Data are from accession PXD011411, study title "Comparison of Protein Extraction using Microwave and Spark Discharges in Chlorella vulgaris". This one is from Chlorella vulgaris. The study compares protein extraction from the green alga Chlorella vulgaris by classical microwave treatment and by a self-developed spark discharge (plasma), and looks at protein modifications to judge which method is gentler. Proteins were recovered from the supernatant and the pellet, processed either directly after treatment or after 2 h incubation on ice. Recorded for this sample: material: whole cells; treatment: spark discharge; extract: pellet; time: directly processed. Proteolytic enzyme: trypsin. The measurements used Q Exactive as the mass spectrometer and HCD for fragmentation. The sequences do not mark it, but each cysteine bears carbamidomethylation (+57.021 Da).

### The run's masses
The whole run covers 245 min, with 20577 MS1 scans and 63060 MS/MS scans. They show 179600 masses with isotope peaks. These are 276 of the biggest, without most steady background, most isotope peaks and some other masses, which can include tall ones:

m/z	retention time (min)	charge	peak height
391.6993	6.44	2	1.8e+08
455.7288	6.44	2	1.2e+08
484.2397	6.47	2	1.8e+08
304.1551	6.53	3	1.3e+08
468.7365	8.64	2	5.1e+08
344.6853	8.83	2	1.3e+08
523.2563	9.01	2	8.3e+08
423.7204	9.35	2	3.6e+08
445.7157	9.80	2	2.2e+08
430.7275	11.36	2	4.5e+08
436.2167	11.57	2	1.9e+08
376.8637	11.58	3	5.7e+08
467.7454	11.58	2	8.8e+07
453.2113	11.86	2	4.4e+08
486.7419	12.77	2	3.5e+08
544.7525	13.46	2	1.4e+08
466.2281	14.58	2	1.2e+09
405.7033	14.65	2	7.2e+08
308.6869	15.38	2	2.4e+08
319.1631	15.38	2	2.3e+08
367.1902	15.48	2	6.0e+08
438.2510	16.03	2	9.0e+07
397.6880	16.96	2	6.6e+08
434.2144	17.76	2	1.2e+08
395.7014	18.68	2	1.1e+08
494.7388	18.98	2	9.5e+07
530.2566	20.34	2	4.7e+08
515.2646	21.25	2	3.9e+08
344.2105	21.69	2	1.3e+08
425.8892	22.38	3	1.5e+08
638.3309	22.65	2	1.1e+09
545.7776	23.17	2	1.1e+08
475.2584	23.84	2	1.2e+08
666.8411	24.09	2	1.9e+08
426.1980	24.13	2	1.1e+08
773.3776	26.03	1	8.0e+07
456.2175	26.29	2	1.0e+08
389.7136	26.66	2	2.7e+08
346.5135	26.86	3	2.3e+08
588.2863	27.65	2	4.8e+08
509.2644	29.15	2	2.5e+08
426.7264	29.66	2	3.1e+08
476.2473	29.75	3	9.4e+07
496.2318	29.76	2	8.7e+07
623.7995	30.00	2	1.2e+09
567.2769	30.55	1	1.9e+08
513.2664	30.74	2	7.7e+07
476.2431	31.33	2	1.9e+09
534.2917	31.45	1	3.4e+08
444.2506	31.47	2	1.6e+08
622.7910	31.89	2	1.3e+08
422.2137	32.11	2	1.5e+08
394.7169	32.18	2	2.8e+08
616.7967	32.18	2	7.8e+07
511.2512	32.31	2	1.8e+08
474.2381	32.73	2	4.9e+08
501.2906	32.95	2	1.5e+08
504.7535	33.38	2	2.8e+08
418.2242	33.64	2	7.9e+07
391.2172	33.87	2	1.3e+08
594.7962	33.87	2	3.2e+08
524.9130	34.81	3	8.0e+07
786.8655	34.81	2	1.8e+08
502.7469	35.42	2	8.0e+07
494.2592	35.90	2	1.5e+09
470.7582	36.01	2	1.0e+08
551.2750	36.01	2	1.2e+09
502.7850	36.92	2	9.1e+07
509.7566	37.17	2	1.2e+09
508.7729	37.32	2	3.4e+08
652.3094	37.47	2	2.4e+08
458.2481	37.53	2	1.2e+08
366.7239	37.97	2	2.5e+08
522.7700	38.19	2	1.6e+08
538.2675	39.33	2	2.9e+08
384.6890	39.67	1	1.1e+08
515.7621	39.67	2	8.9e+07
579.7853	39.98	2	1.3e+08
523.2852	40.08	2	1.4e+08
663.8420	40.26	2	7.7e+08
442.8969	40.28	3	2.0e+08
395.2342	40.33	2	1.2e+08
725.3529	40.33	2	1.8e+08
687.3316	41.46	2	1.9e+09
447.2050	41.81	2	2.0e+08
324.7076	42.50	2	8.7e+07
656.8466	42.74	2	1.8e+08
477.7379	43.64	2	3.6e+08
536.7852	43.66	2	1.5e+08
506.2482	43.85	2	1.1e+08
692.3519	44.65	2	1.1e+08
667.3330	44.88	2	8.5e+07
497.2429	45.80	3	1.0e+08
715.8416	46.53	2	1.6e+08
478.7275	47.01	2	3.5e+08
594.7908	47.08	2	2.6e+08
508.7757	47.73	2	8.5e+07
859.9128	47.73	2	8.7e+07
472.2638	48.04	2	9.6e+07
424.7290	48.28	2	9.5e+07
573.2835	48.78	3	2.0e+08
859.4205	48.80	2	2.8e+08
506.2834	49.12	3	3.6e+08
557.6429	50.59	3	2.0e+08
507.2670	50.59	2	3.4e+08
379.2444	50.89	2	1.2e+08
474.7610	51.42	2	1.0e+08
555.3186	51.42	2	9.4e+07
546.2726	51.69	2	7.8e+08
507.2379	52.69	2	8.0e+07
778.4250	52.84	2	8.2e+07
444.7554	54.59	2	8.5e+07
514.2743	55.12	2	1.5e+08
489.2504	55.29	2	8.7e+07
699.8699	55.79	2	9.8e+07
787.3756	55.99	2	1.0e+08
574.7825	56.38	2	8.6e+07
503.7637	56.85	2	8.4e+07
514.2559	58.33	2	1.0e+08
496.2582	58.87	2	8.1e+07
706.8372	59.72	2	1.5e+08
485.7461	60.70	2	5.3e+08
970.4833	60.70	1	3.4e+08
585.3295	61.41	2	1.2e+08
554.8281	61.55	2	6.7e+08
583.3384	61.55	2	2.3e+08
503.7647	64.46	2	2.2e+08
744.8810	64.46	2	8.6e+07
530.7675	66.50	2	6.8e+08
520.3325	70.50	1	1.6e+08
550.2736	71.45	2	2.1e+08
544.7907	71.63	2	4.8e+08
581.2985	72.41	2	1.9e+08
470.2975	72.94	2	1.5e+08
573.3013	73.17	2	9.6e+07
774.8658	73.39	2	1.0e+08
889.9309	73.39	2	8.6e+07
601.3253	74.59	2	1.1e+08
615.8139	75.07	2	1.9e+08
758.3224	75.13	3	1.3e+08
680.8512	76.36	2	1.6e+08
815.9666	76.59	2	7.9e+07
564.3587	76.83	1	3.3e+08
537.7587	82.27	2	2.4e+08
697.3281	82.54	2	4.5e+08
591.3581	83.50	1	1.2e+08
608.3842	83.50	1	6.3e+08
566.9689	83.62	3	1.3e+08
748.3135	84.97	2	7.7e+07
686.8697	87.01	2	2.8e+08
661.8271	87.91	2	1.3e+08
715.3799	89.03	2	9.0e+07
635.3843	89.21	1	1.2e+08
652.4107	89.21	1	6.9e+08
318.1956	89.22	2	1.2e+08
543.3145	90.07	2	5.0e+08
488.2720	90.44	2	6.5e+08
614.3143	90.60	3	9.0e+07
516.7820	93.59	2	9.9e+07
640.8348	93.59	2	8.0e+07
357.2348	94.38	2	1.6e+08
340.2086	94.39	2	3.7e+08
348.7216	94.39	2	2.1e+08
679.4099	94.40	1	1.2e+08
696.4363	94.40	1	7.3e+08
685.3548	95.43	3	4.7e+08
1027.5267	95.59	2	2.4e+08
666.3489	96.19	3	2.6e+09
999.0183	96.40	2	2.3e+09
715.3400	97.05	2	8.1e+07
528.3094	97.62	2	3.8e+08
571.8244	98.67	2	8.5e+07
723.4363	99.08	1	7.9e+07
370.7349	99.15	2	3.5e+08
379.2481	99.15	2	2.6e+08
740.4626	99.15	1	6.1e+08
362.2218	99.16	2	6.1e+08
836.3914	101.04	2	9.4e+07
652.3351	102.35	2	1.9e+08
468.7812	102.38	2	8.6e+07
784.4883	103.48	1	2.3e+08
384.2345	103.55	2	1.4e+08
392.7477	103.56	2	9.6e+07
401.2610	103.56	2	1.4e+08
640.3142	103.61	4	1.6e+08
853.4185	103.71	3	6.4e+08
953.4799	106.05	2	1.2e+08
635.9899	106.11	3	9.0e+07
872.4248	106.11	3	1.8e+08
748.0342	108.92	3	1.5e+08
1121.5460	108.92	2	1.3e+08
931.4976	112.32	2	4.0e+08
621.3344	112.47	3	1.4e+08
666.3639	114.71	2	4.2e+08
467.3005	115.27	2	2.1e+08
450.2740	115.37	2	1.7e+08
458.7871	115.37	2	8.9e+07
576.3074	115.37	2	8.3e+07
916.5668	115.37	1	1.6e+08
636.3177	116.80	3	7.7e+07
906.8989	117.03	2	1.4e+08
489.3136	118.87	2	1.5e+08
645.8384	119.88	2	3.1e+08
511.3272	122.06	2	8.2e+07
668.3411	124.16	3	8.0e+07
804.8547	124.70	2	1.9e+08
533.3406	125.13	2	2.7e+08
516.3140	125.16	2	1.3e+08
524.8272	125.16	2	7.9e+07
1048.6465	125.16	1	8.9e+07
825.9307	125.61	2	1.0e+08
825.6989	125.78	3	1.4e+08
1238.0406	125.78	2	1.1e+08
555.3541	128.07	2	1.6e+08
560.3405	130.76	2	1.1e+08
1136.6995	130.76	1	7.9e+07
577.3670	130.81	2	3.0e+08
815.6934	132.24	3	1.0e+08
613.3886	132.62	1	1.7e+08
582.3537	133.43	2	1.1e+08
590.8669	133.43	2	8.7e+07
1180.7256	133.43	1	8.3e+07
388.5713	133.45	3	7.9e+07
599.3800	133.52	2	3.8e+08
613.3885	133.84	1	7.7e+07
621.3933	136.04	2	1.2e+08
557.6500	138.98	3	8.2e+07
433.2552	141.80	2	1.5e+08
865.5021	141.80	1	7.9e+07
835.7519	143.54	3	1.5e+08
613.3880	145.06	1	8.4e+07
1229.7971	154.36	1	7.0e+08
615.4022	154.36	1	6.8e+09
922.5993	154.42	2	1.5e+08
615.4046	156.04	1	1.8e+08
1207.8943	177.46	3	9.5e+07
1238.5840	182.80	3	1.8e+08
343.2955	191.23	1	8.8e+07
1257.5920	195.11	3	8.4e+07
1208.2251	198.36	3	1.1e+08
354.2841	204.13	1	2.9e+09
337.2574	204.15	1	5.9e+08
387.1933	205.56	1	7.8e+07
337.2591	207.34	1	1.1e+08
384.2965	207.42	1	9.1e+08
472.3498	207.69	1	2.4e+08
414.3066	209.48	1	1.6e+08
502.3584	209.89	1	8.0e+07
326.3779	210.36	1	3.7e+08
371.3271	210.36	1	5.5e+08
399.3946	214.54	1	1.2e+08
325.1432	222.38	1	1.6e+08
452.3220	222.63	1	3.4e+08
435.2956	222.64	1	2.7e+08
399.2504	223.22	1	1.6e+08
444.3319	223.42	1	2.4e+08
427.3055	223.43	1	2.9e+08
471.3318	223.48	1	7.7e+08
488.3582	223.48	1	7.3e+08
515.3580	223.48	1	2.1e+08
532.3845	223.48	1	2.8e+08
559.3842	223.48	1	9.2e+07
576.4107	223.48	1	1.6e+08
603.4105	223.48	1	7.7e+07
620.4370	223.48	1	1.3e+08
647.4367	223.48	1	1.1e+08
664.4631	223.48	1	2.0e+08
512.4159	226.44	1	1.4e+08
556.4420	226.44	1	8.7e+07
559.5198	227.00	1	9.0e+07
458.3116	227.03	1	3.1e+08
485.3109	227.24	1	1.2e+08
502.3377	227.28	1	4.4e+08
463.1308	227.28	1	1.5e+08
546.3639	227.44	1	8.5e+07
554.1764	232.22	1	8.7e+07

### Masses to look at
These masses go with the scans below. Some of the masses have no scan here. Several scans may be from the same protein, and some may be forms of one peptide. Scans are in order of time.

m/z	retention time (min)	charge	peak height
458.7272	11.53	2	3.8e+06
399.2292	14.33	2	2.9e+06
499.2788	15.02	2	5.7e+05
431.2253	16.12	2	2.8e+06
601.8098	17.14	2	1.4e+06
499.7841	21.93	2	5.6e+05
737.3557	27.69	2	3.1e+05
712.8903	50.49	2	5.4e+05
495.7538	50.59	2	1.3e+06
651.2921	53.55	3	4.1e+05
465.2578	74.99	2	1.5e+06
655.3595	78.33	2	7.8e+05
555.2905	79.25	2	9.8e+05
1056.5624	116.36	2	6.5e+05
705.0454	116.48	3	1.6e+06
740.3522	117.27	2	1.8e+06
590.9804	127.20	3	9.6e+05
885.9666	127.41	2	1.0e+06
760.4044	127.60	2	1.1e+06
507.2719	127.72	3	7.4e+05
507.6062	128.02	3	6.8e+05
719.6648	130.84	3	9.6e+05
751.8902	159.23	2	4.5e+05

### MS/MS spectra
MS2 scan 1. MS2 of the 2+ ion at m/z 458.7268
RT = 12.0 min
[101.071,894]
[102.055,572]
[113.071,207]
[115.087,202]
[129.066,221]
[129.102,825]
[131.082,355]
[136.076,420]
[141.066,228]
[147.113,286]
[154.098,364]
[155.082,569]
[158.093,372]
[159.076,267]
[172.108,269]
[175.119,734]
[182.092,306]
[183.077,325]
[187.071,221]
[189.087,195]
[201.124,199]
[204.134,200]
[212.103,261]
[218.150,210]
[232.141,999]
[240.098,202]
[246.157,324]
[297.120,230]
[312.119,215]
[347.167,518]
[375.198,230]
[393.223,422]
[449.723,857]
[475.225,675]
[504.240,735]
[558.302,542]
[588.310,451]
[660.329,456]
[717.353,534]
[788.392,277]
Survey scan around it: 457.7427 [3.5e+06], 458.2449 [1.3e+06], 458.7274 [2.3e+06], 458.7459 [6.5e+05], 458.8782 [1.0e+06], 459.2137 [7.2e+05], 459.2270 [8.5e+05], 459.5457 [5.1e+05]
Leading candidate: QAEAEAAAR
ID confidence: fairly high, 90%
What each peak is:
y1	175.119
y2	246.157
y6	588.310
y7	717.353
y8	788.392
y1-NH3	158.093
b2-H2O	182.092
b2-NH3	183.077
b3-NH3	312.119
a1	101.071
a2	172.108
prec-H2O^2+	449.723
immonium E	102.055

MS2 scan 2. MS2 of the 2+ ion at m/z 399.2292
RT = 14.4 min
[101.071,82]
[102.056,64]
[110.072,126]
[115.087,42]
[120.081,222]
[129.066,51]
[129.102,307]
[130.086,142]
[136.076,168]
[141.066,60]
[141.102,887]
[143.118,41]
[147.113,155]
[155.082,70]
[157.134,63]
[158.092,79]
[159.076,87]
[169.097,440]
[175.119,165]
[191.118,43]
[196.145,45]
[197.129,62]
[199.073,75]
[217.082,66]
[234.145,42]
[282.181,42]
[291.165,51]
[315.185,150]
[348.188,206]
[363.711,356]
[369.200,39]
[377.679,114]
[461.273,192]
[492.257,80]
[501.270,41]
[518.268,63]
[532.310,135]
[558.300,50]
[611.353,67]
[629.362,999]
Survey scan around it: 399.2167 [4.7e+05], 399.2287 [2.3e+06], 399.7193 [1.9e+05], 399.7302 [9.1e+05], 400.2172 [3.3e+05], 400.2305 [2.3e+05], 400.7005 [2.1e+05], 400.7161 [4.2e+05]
Leading candidate: APPALGGSK
ID confidence: fairly high, 90%
What each peak is:
y1	147.113
y2	234.145
y3	291.165
y4	348.188
y5	461.273
y6	532.310
y7	629.362
y7^2+	315.185
y8^2+	363.711
b2	169.097
y1-H2O	129.102
y1-NH3	130.086
y7-H2O	611.353
a2	141.102
internal-PAL	282.181

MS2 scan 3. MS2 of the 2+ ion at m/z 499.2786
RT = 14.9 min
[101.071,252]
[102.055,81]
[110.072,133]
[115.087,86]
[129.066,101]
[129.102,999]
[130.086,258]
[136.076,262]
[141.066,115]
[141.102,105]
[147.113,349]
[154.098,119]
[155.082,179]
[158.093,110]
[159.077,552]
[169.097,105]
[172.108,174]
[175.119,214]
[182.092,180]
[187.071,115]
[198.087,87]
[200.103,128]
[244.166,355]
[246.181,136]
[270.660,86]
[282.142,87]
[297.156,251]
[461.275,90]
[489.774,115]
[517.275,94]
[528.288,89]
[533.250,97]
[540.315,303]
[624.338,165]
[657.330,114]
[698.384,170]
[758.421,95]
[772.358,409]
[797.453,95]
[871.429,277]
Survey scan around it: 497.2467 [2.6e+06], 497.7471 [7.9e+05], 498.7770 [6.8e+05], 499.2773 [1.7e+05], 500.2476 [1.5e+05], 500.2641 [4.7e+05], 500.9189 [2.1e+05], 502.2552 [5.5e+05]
Leading candidate: QAVGTPAQPK selected as M+1
ID confidence: high, 99%
What each peak is:
y1	147.113
y2	244.166
y5	540.315
y5^2+	270.660
y7	698.384
y8	797.453
b2	200.103
y1-H2O	129.102
y1-NH3	130.086
y6-NH3	624.338
b2-H2O	182.092
b3-NH3	282.142
a1	101.071
a2	172.108
prec-H2O^2+	489.774
internal-PAQ	297.156

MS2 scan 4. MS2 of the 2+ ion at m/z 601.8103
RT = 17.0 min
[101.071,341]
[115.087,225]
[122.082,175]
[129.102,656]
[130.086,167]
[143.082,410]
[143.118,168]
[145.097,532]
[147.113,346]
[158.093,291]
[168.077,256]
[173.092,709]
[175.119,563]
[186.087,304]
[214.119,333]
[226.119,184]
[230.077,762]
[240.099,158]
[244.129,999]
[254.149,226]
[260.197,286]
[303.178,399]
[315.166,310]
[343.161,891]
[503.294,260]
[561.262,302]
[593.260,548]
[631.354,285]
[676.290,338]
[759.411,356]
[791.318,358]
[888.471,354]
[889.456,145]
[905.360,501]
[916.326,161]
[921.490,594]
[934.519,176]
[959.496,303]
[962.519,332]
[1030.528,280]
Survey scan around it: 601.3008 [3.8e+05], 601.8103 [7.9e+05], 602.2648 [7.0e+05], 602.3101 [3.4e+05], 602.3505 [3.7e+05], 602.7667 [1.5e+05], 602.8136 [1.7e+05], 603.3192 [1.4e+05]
Leading candidate: TAAAEQQAASVR
ID confidence: high, 99%
What each peak is:
y1	175.119
y5	503.294
y6	631.354
y7	759.411
y9	959.496
y10	1030.528
b2	173.092
b3	244.129
b4	315.166
y1-NH3	158.093
b3-H2O	226.119
a2	145.097
internal-AAA	214.119
internal-AAAE	343.161
immonium Q	101.071
Further peaks fit a co-eluting peptide: QGINDDEEQR, 2+, precursor 602.27. Ions: b2 186.087, y2 303.178, y4 561.262, y5 676.290, y6 791.318, y7 905.360

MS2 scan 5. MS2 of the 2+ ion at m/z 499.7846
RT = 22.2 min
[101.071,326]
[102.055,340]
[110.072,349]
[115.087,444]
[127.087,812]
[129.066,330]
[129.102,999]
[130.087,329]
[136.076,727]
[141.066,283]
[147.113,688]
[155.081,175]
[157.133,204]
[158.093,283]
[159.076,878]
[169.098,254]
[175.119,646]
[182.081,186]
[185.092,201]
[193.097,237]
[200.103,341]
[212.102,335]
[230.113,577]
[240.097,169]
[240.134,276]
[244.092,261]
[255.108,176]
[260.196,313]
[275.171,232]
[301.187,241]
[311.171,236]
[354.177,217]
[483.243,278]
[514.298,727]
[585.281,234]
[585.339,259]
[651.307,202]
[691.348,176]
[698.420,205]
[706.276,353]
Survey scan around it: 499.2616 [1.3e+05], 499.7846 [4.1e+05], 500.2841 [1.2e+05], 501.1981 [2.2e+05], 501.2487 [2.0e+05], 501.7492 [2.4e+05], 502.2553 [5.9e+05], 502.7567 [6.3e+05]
Leading candidate: TGAALAPAAAGK
ID confidence: high, 99%
What each peak is:
y1	147.113
y3	275.171
y6	514.298
y7	585.339
y8	698.420
b2	159.076
b3	230.113
y1-H2O	129.102
y1-NH3	130.087
b2-H2O	141.066
b3-H2O	212.102
internal-GAA	200.103
internal-APA	240.134
internal-APAA	311.171

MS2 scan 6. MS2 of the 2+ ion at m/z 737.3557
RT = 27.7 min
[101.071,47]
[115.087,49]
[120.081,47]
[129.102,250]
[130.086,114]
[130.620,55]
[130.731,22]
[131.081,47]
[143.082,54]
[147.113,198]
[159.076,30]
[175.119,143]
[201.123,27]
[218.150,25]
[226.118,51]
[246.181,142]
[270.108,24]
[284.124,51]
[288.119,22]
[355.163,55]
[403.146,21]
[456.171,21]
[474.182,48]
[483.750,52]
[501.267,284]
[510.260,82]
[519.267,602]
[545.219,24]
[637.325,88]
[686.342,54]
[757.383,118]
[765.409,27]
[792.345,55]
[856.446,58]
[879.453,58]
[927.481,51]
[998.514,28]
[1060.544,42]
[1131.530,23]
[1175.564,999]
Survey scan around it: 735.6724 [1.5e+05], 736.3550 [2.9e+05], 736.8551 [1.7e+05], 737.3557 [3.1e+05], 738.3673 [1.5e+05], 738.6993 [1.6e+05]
Leading candidate: AADSEAAVAGQPGEAK selected as M+2
ID confidence: high, 99%
What each peak is:
y1	147.113
y2	218.150
y5	501.267
y7	686.342
y8	757.383
y9	856.446
y10	927.481
y11	998.514
b2	143.082
b5	474.182
b6	545.219
y1-H2O	129.102
y1-NH3	130.086
y2-NH3	201.123
b5-H2O	456.171
a2	115.087
internal-SEA-H2O	270.108
internal-PGE	284.124
internal-SEA	288.119
internal-PGEA	355.163
internal-ADSE	403.146
immonium Q	101.071

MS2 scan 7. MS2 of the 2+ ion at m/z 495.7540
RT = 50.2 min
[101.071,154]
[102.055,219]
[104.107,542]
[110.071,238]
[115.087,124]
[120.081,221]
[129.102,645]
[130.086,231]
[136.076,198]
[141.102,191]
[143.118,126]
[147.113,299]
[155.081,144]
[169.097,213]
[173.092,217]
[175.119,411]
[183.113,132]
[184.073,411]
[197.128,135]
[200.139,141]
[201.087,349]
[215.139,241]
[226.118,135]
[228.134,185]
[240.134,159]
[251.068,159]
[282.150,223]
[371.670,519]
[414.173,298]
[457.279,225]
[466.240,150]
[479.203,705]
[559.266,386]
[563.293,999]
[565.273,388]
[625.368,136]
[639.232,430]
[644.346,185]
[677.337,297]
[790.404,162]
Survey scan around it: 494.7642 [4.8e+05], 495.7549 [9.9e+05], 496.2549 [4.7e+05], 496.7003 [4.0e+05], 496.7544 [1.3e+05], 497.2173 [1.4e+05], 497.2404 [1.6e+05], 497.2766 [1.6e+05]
Leading candidate: EALNPGSFR
ID confidence: fairly high, 85%
What each peak is:
y1	175.119
y4	466.240
y5	563.293
y5^2+	282.150
y6	677.337
b2	201.087
a1	102.055
a2	173.092
immonium F	120.081

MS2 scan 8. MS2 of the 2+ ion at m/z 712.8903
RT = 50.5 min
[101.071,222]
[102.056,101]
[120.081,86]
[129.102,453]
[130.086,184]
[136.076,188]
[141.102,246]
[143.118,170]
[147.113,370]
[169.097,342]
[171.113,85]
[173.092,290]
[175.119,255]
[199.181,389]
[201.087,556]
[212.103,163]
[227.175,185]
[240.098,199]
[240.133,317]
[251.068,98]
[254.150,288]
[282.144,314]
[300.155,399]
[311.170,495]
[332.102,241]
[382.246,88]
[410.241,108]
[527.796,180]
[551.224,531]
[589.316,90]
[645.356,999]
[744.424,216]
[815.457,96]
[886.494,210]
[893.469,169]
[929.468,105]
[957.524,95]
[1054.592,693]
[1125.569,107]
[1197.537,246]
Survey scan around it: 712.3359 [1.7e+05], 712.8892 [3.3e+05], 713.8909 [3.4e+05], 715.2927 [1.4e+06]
Leading candidate: EAVAPAAAVPSSVQK
ID confidence: high, 99%
What each peak is:
y1	147.113
y6	645.356
y7	744.424
y8	815.457
y9	886.494
y10	957.524
y11	1054.592
y11^2+	527.796
b2	201.087
b3	300.155
y1-H2O	129.102
y1-NH3	130.086
b3-H2O	282.144
a1	102.056
a2	173.092
internal-AP-CO	141.102
internal-AV-CO	143.118
internal-AP	169.097
internal-AV	171.113
internal-APA	240.133
internal-APAA	311.170
internal-PAAAV	410.241
immonium Q	101.071

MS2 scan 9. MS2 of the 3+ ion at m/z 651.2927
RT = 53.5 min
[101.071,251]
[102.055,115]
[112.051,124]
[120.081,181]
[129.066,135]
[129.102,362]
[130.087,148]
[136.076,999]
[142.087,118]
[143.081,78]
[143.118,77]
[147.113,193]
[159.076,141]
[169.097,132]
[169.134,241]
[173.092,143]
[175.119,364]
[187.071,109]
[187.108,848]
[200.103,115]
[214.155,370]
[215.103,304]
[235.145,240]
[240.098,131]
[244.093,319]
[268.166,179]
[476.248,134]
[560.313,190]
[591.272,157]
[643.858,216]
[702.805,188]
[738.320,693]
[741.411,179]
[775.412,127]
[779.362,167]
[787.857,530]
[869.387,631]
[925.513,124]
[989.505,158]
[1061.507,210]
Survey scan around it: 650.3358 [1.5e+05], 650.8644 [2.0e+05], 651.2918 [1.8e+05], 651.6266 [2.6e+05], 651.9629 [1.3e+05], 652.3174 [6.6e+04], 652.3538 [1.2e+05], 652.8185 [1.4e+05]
Leading candidate: DVYVAARPDSGDDDEATR
ID confidence: fairly high, 90%
What each peak is:
y1	175.119
y4	476.248
y5	591.272
y13^2+	702.805
y14^2+	738.320
y15^2+	787.857
y16^2+	869.387
b2	215.103
b7	775.412
a2	187.108
internal-AA	143.081
internal-AT	173.092
immonium E	102.055
immonium Y	136.076

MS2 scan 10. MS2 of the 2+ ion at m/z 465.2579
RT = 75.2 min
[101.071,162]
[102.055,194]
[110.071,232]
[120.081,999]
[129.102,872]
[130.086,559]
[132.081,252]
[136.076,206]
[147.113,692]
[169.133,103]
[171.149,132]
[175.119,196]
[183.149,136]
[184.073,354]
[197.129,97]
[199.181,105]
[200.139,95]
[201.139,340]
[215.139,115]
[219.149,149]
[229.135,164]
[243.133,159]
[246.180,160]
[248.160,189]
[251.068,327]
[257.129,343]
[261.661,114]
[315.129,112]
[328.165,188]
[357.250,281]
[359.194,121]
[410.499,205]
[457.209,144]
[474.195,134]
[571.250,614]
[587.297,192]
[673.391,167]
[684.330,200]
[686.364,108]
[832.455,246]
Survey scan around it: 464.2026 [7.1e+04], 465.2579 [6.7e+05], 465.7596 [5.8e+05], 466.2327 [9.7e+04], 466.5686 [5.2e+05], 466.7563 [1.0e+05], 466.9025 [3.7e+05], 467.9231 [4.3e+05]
Leading candidate: QQQLGEVK
ID confidence: low, 40%
What each peak is:
y1	147.113
y2	246.180
y6	673.391
b2	257.129
b6	684.330
y1-H2O	129.102
y1-NH3	130.086
a1	101.071
immonium E	102.055

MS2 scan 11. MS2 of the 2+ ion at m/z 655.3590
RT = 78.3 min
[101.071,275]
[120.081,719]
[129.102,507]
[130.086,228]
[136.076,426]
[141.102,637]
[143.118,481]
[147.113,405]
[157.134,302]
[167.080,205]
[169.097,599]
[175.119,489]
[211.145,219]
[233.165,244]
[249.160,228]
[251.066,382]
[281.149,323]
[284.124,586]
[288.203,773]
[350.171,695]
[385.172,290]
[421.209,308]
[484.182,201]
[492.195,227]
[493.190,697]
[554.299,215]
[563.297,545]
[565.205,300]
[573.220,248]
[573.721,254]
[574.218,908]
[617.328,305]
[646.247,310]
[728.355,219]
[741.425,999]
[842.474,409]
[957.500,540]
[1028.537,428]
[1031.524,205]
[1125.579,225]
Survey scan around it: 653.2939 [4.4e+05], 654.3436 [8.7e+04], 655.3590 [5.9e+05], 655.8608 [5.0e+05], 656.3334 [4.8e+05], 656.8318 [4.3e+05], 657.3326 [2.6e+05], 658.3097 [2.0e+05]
Leading candidate: LAPADTPLQDLR
ID confidence: high, 99%
What each peak is:
y1	175.119
y2	288.203
y6	741.425
y7	842.474
y8	957.500
y9	1028.537
y10	1125.579
y10^2+	563.297
y10-H2O^2+	554.299
a2	157.134
internal-PAD	284.124
internal-PADT	385.172
immonium Q	101.071

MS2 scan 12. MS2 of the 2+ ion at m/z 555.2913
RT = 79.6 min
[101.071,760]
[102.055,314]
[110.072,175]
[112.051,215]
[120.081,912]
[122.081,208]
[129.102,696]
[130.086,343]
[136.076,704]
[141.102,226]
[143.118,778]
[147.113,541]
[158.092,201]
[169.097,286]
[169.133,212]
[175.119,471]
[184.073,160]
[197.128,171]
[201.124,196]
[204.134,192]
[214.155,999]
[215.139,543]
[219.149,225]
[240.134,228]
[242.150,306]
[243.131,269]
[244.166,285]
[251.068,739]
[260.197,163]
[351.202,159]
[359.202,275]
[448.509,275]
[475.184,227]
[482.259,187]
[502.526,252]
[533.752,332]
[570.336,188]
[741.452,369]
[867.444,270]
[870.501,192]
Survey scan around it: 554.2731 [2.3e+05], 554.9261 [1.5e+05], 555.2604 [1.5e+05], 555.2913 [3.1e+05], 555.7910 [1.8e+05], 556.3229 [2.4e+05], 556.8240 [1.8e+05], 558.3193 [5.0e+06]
Leading candidate: LEEYLDSLK
ID confidence: fairly high, 90%
What each peak is:
y1	147.113
y2	260.197
y7	867.444
b2	243.131
y1-H2O	129.102
y1-NH3	130.086
a2	215.139
immonium E	102.055
immonium Y	136.076

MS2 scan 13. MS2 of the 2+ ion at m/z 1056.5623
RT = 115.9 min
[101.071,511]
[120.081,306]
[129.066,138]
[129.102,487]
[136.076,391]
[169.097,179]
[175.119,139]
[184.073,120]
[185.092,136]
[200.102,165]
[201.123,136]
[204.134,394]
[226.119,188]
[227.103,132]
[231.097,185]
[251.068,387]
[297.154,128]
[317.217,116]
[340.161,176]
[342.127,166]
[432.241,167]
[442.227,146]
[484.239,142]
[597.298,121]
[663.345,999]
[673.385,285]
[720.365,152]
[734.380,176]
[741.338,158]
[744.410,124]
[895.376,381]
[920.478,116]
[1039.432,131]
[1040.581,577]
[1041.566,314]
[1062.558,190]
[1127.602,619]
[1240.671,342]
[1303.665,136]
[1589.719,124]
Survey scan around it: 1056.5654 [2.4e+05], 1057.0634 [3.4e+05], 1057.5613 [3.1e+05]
Leading candidate: SLTEAQELLSPQAAAAVDLGK
ID confidence: fairly high, 90%
What each peak is:
y2	204.134
y3	317.217
y4	432.241
y7	673.385
y11	1040.581
y12	1127.602
y13	1240.671
b2	201.123
y1-H2O	129.102
b5-H2O	484.239
b7-H2O	741.338
internal-PQA	297.154
internal-AQEL	442.227
immonium Q	101.071

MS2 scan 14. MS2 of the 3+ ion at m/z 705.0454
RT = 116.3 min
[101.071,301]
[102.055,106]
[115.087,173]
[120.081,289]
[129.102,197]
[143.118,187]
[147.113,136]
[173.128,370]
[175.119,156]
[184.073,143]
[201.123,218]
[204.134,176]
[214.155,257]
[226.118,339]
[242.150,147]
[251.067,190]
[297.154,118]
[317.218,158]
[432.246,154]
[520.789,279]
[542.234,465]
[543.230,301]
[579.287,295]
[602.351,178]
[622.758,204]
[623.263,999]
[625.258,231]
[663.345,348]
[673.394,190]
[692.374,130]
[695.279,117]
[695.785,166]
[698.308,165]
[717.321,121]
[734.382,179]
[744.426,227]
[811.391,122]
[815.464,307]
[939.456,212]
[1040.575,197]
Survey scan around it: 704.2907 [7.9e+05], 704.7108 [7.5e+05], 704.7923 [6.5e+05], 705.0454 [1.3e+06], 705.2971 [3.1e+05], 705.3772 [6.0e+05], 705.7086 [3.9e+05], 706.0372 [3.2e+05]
Leading candidate: SLTEAQELLSPQAAAAVDLGK selected as M+1
ID confidence: high, 99%
What each peak is:
y1	147.113
y2	204.134
y3	317.218
y4	432.246
y6	602.351
y7	673.394
y8	744.426
y9	815.464
y11	1040.575
y11^2+	520.789
b2	201.123
y1-H2O	129.102
a2	173.128
internal-AAV	242.150
internal-PQA	297.154
immonium Q	101.071
immonium E	102.055

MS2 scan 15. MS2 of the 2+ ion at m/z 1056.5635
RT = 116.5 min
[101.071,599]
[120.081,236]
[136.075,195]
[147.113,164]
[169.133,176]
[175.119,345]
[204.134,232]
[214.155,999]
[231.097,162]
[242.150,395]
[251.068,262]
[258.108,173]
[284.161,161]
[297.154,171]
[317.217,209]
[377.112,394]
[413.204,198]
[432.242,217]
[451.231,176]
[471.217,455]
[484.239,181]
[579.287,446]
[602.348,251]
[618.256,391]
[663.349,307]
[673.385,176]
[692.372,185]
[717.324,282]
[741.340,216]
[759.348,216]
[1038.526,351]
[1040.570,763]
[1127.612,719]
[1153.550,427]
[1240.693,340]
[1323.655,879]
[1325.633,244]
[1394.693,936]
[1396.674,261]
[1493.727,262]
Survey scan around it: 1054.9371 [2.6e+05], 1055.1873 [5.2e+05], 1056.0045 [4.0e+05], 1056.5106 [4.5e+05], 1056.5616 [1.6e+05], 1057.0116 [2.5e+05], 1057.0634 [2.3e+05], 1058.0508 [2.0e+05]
The same precursor as scan 13. The peaks in common include that scan's y2, y3, y4, y7, y11, y12 and y13.
Leading candidate: SLTEAQELLSPQAAAAVDLGK
ID confidence: high, 99%
What each peak is:
y1	147.113
y2	204.134
y3	317.217
y4	432.242
y6	602.348
y7	673.385
y11	1040.570
y12	1127.612
y13	1240.693
b7	759.348
b3-H2O	284.161
b4-H2O	413.204
b5-H2O	484.239
b7-H2O	741.340
b15-NH3	1493.727
internal-AAV	242.150
internal-PQA	297.154
immonium Q	101.071

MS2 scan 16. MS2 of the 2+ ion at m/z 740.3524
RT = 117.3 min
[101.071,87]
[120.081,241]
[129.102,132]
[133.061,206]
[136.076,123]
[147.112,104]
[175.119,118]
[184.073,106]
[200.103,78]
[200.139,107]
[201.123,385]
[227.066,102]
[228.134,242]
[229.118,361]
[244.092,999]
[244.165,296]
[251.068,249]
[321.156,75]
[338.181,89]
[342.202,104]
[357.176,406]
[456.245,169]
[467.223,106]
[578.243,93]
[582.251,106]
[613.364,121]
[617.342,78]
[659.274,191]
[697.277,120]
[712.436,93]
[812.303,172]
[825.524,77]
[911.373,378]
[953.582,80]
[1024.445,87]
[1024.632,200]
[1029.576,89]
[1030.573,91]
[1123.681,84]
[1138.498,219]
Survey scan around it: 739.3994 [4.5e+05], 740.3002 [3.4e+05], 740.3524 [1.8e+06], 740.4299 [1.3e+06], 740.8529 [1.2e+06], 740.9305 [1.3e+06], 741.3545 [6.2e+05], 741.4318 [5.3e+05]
Leading candidate: DLINIVDDDEYR
ID confidence: high, 99%
What each peak is:
y1	175.119
y2	338.181
y3	467.223
y4	582.251
y5	697.277
y6	812.303
y7	911.373
y9	1138.498
b2	229.118
b3	342.202
b4	456.245
y2-NH3	321.156
a2	201.123
immonium Y	136.076
Further peaks fit a co-eluting peptide: DQLVAQLVAQGLPK, 2+, precursor 740.43. Ions: y1 147.112, b2 244.092, y2 244.165, b3 357.176, y6 613.364, y7 712.436, y9 953.582, y11 1123.681

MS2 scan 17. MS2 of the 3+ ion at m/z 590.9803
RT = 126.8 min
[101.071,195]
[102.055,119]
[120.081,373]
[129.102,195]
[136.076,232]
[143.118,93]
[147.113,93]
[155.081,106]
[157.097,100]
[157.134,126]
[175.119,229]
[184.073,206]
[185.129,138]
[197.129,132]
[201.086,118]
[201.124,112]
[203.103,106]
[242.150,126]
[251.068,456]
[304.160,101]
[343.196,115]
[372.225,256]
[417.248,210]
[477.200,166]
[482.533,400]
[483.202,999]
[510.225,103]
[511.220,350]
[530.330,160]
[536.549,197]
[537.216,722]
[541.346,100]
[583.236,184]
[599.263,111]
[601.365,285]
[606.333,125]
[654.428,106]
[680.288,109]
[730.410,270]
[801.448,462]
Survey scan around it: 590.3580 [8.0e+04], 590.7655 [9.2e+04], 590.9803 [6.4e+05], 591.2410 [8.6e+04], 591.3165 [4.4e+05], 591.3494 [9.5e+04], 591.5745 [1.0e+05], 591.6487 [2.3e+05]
Leading candidate: GALGLTDDQVAEALLER
ID confidence: high, 99%
What each peak is:
y1	175.119
y2	304.160
y3	417.248
y4	530.330
y5	601.365
y6	730.410
y7	801.448
b3	242.150
a2	101.071
immonium E	102.055

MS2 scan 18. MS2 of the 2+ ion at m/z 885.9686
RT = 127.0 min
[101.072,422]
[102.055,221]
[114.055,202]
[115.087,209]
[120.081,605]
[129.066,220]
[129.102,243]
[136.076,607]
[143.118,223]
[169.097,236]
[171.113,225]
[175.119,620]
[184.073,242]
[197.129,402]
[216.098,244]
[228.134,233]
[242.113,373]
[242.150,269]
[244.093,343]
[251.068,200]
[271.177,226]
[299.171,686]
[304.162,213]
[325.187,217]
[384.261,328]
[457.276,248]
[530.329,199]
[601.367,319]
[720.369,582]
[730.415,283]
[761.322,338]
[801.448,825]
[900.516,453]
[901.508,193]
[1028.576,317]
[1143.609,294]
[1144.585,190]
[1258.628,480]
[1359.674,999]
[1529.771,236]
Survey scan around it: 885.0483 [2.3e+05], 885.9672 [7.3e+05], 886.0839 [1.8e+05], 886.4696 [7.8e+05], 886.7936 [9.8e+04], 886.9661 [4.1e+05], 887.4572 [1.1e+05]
The same neutral mass as scan 17, in a different charge state and at about the same time. Shared peaks include that scan's b3, y1, y2, y4, y5, y6 and y7.
Leading candidate: GALGLTDDQVAEALLER
ID confidence: high, 99%
What each peak is:
y1	175.119
y2	304.162
y4	530.329
y5	601.367
y6	730.415
y7	801.448
y8	900.516
y9	1028.576
y10	1143.609
y11	1258.628
y12	1359.674
y14	1529.771
b2	129.066
b3	242.150
b4	299.171
a2	101.072
a4	271.177
internal-LG-CO	143.118
internal-LG	171.113
internal-DQ-CO	216.098
internal-QV	228.134
internal-DQ	244.093
immonium E	102.055

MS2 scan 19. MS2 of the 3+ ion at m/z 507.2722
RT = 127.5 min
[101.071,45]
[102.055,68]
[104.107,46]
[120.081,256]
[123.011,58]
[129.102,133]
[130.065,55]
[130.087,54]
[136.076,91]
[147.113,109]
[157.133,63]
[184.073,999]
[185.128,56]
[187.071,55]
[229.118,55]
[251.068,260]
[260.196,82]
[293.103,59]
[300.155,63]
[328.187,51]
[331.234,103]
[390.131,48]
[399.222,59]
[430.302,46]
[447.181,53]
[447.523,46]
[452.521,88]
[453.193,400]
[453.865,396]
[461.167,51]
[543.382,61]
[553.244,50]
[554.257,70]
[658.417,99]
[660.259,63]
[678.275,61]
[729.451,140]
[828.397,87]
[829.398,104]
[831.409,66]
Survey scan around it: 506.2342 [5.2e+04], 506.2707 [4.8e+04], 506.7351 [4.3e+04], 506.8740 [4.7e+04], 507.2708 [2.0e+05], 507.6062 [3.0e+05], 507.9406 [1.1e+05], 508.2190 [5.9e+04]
Leading candidate: QYDAEALADLVALK
ID confidence: high, 99%
What each peak is:
y1	147.113
y2	260.196
y3	331.234
y4	430.302
y5	543.382
y6	658.417
y7	729.451
b6	678.275
y1-H2O	129.102
y1-NH3	130.087
b3-NH3	390.131
b4-NH3	461.167
b6-H2O	660.259
a1	101.071
internal-LAD	300.155
internal-DLV	328.187
internal-ADLV	399.222
immonium E	102.055
immonium Y	136.076

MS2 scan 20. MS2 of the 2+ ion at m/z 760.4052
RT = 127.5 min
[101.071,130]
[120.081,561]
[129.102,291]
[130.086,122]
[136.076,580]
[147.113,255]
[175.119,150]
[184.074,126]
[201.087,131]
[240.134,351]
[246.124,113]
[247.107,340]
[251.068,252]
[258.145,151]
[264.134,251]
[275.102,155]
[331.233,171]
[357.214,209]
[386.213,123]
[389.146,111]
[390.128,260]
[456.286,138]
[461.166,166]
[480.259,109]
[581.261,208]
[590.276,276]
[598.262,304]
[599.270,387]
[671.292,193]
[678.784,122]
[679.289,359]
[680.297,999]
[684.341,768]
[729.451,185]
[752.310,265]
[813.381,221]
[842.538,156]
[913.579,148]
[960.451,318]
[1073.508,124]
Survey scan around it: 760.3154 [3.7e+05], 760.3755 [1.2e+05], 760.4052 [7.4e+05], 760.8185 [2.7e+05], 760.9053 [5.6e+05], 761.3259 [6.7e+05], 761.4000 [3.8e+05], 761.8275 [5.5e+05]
The same neutral mass as scan 19, at another charge and at about the same time. Shared peaks include that scan's y1, y3 and y7.
Leading candidate: QYDAEALADLVALK
ID confidence: fairly high, 90%
What each peak is:
y1	147.113
y3	331.233
y7	729.451
y8	842.538
y9	913.579
y1-H2O	129.102
y1-NH3	130.086
b2-NH3	275.102
b3-H2O	389.146
b3-NH3	390.128
b4-NH3	461.166
a1	101.071
a2	264.134
immonium Y	136.076

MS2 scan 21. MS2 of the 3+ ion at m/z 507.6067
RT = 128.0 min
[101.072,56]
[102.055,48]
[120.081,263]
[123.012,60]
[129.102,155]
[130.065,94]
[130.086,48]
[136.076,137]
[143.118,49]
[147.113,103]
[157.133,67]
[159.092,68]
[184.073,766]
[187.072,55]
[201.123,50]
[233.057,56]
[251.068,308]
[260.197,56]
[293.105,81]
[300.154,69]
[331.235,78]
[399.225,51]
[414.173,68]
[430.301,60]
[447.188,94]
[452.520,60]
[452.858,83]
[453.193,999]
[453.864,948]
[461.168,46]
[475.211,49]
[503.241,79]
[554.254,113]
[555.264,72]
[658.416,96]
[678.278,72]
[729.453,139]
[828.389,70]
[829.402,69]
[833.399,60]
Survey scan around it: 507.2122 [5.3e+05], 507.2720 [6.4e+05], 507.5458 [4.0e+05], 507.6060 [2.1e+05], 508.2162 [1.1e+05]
Leading candidate: QYDAEALADLVALK selected as M+1
ID confidence: high, 98%
What each peak is:
y1	147.113
y2	260.197
y3	331.235
y4	430.301
y6	658.416
y7	729.453
b6	678.278
y1-H2O	129.102
y1-NH3	130.086
b4-NH3	461.168
a1	101.072
immonium E	102.055
immonium Y	136.076

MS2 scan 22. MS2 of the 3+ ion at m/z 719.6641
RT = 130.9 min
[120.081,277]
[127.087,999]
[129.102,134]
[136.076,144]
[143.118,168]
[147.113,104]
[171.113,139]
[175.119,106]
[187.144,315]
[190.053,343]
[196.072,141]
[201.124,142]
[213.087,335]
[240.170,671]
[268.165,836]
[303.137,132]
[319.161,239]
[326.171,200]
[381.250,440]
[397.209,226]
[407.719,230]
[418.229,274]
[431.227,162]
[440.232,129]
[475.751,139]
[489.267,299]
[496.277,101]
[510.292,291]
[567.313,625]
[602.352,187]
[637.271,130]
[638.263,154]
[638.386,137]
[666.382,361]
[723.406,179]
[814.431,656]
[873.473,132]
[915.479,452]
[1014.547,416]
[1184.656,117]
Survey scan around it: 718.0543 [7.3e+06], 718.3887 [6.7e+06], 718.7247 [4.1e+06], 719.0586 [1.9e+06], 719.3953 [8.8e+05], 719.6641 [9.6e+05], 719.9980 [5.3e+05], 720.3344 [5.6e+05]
Leading candidate: [Acetyl]-M[Oxidation]LYSDEPDFQNDSVAVLR
ID confidence: low, 60%
What each peak is:
y1	175.119
y8	873.473
b1	190.053
b2	303.137
immonium F	120.081
immonium Y	136.076

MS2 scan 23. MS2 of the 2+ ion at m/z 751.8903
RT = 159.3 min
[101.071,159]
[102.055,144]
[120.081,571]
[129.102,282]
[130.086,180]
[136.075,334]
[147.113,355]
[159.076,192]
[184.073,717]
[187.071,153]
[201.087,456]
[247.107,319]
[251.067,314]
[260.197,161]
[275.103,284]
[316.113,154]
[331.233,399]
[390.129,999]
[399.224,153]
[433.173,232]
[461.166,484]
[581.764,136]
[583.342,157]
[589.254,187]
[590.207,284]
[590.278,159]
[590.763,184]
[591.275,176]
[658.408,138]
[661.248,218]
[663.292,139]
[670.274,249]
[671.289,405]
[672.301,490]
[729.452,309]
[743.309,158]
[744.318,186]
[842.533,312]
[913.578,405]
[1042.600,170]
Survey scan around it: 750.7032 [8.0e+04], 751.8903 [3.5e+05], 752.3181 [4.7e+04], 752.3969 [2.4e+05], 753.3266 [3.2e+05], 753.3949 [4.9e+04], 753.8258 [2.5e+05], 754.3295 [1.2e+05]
Against scan 19, this peptide measures about 17.03 Da lighter. Recurring here: that scan's y1, y2, y3, y6 and y7. Shifted by that mass: scan 19's b6 to 661.248.
Leading candidate: [Gln->pyro-Glu]-QYDAEALADLVALK
ID confidence: high, 99%
What each peak is:
y1	147.113
y2	260.197
y3	331.233
y6	658.408
y7	729.452
y8	842.533
y9	913.578
b2	275.103
b3	390.129
b4	461.166
b5	590.207
b6	661.248
y1-H2O	129.102
y1-NH3	130.086
a2	247.107
a4	433.173
internal-DA-CO	159.076
internal-DA	187.071
internal-AE	201.087
internal-DAE	316.113
internal-ADLV	399.224
immonium Q	101.071
immonium E	102.055
immonium Y	136.075

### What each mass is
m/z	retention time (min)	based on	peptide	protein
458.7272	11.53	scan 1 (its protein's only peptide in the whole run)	QAEAEAAAR	Uncharacterized protein (A0A9D4TGC5) (rests on one peptide)
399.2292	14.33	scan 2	APPALGGSK	-
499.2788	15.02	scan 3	QAVGTPAQPK selected as M+1	Armadillo-like repeats domain-containing protein (A0A9D4TTY0)
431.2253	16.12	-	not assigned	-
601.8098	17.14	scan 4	TAAAEQQAASVR	Armadillo-like repeats domain-containing protein (A0A9D4TTY0)
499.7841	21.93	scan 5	TGAALAPAAAGK	Myb-like domain-containing protein (A0A9D4YV93)
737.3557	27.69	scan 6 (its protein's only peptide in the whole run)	AADSEAAVAGQPGEAK selected as M+2	Polyglutamine-binding protein 1 (A0A9D4TFX5) (rests on one peptide)
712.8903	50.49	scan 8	EAVAPAAAVPSSVQK	Myb-like domain-containing protein (A0A9D4YV93)
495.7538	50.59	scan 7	EALNPGSFR	Armadillo-like repeats domain-containing protein (A0A9D4TTY0)
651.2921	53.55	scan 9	DVYVAARPDSGDDDEATR	Uncharacterized protein (A0A9D4TWU6)
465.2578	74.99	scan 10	QQQLGEVK (only a guess)	-
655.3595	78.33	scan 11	LAPADTPLQDLR	Uncharacterized protein (A0A9D4TWU6)
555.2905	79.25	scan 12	LEEYLDSLK	Uncharacterized protein (A0A9D4TWU6)
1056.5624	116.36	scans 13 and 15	SLTEAQELLSPQAAAAVDLGK	Armadillo-like repeats domain-containing protein (A0A9D4TTY0)
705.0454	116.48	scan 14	SLTEAQELLSPQAAAAVDLGK selected as M+1	Armadillo-like repeats domain-containing protein (A0A9D4TTY0)
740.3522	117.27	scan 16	DLINIVDDDEYR	Myb-like domain-containing protein (A0A9D4YV93)
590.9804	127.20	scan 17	GALGLTDDQVAEALLER	Armadillo-like repeats domain-containing protein (A0A9D4TTY0)
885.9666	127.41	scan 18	GALGLTDDQVAEALLER	Armadillo-like repeats domain-containing protein (A0A9D4TTY0)
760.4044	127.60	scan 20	QYDAEALADLVALK	Armadillo-like repeats domain-containing protein (A0A9D4TTY0)
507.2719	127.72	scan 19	QYDAEALADLVALK	Armadillo-like repeats domain-containing protein (A0A9D4TTY0)
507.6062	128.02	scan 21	QYDAEALADLVALK selected as M+1	Armadillo-like repeats domain-containing protein (A0A9D4TTY0)
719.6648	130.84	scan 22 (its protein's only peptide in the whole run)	[Acetyl]-M[Oxidation]LYSDEPDFQNDSVAVLR (uncertain)	V-type proton ATPase subunit H (A0A9D4Z0Z9), if the peptide is right (rests on one peptide)
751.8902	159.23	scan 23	[Gln->pyro-Glu]-QYDAEALADLVALK	Armadillo-like repeats domain-containing protein (A0A9D4TTY0)

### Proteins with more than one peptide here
- Scans 3, 4, 7, 13, 14, 15, 17, 18, 19, 20, 21 and 23: 6 peptides of Armadillo-like repeats domain-containing protein (D9Q98_002794, A0A9D4TTY0). These scans cover residues 92-113, 185-193, 219-249 and 287-307 of its 344 residues.
- Scans 5, 8 and 16: 3 peptides of Myb-like domain-containing protein (D9Q98_006383, A0A9D4YV93). These scans cover residues 70-81, 98-109 and 178-192 of its 274 residues.
- Scans 9, 11 and 12: 3 peptides of Uncharacterized protein (D9Q98_002025, A0A9D4TWU6). These scans cover residues 159-176, 261-272 and 313-321 of its 417 residues.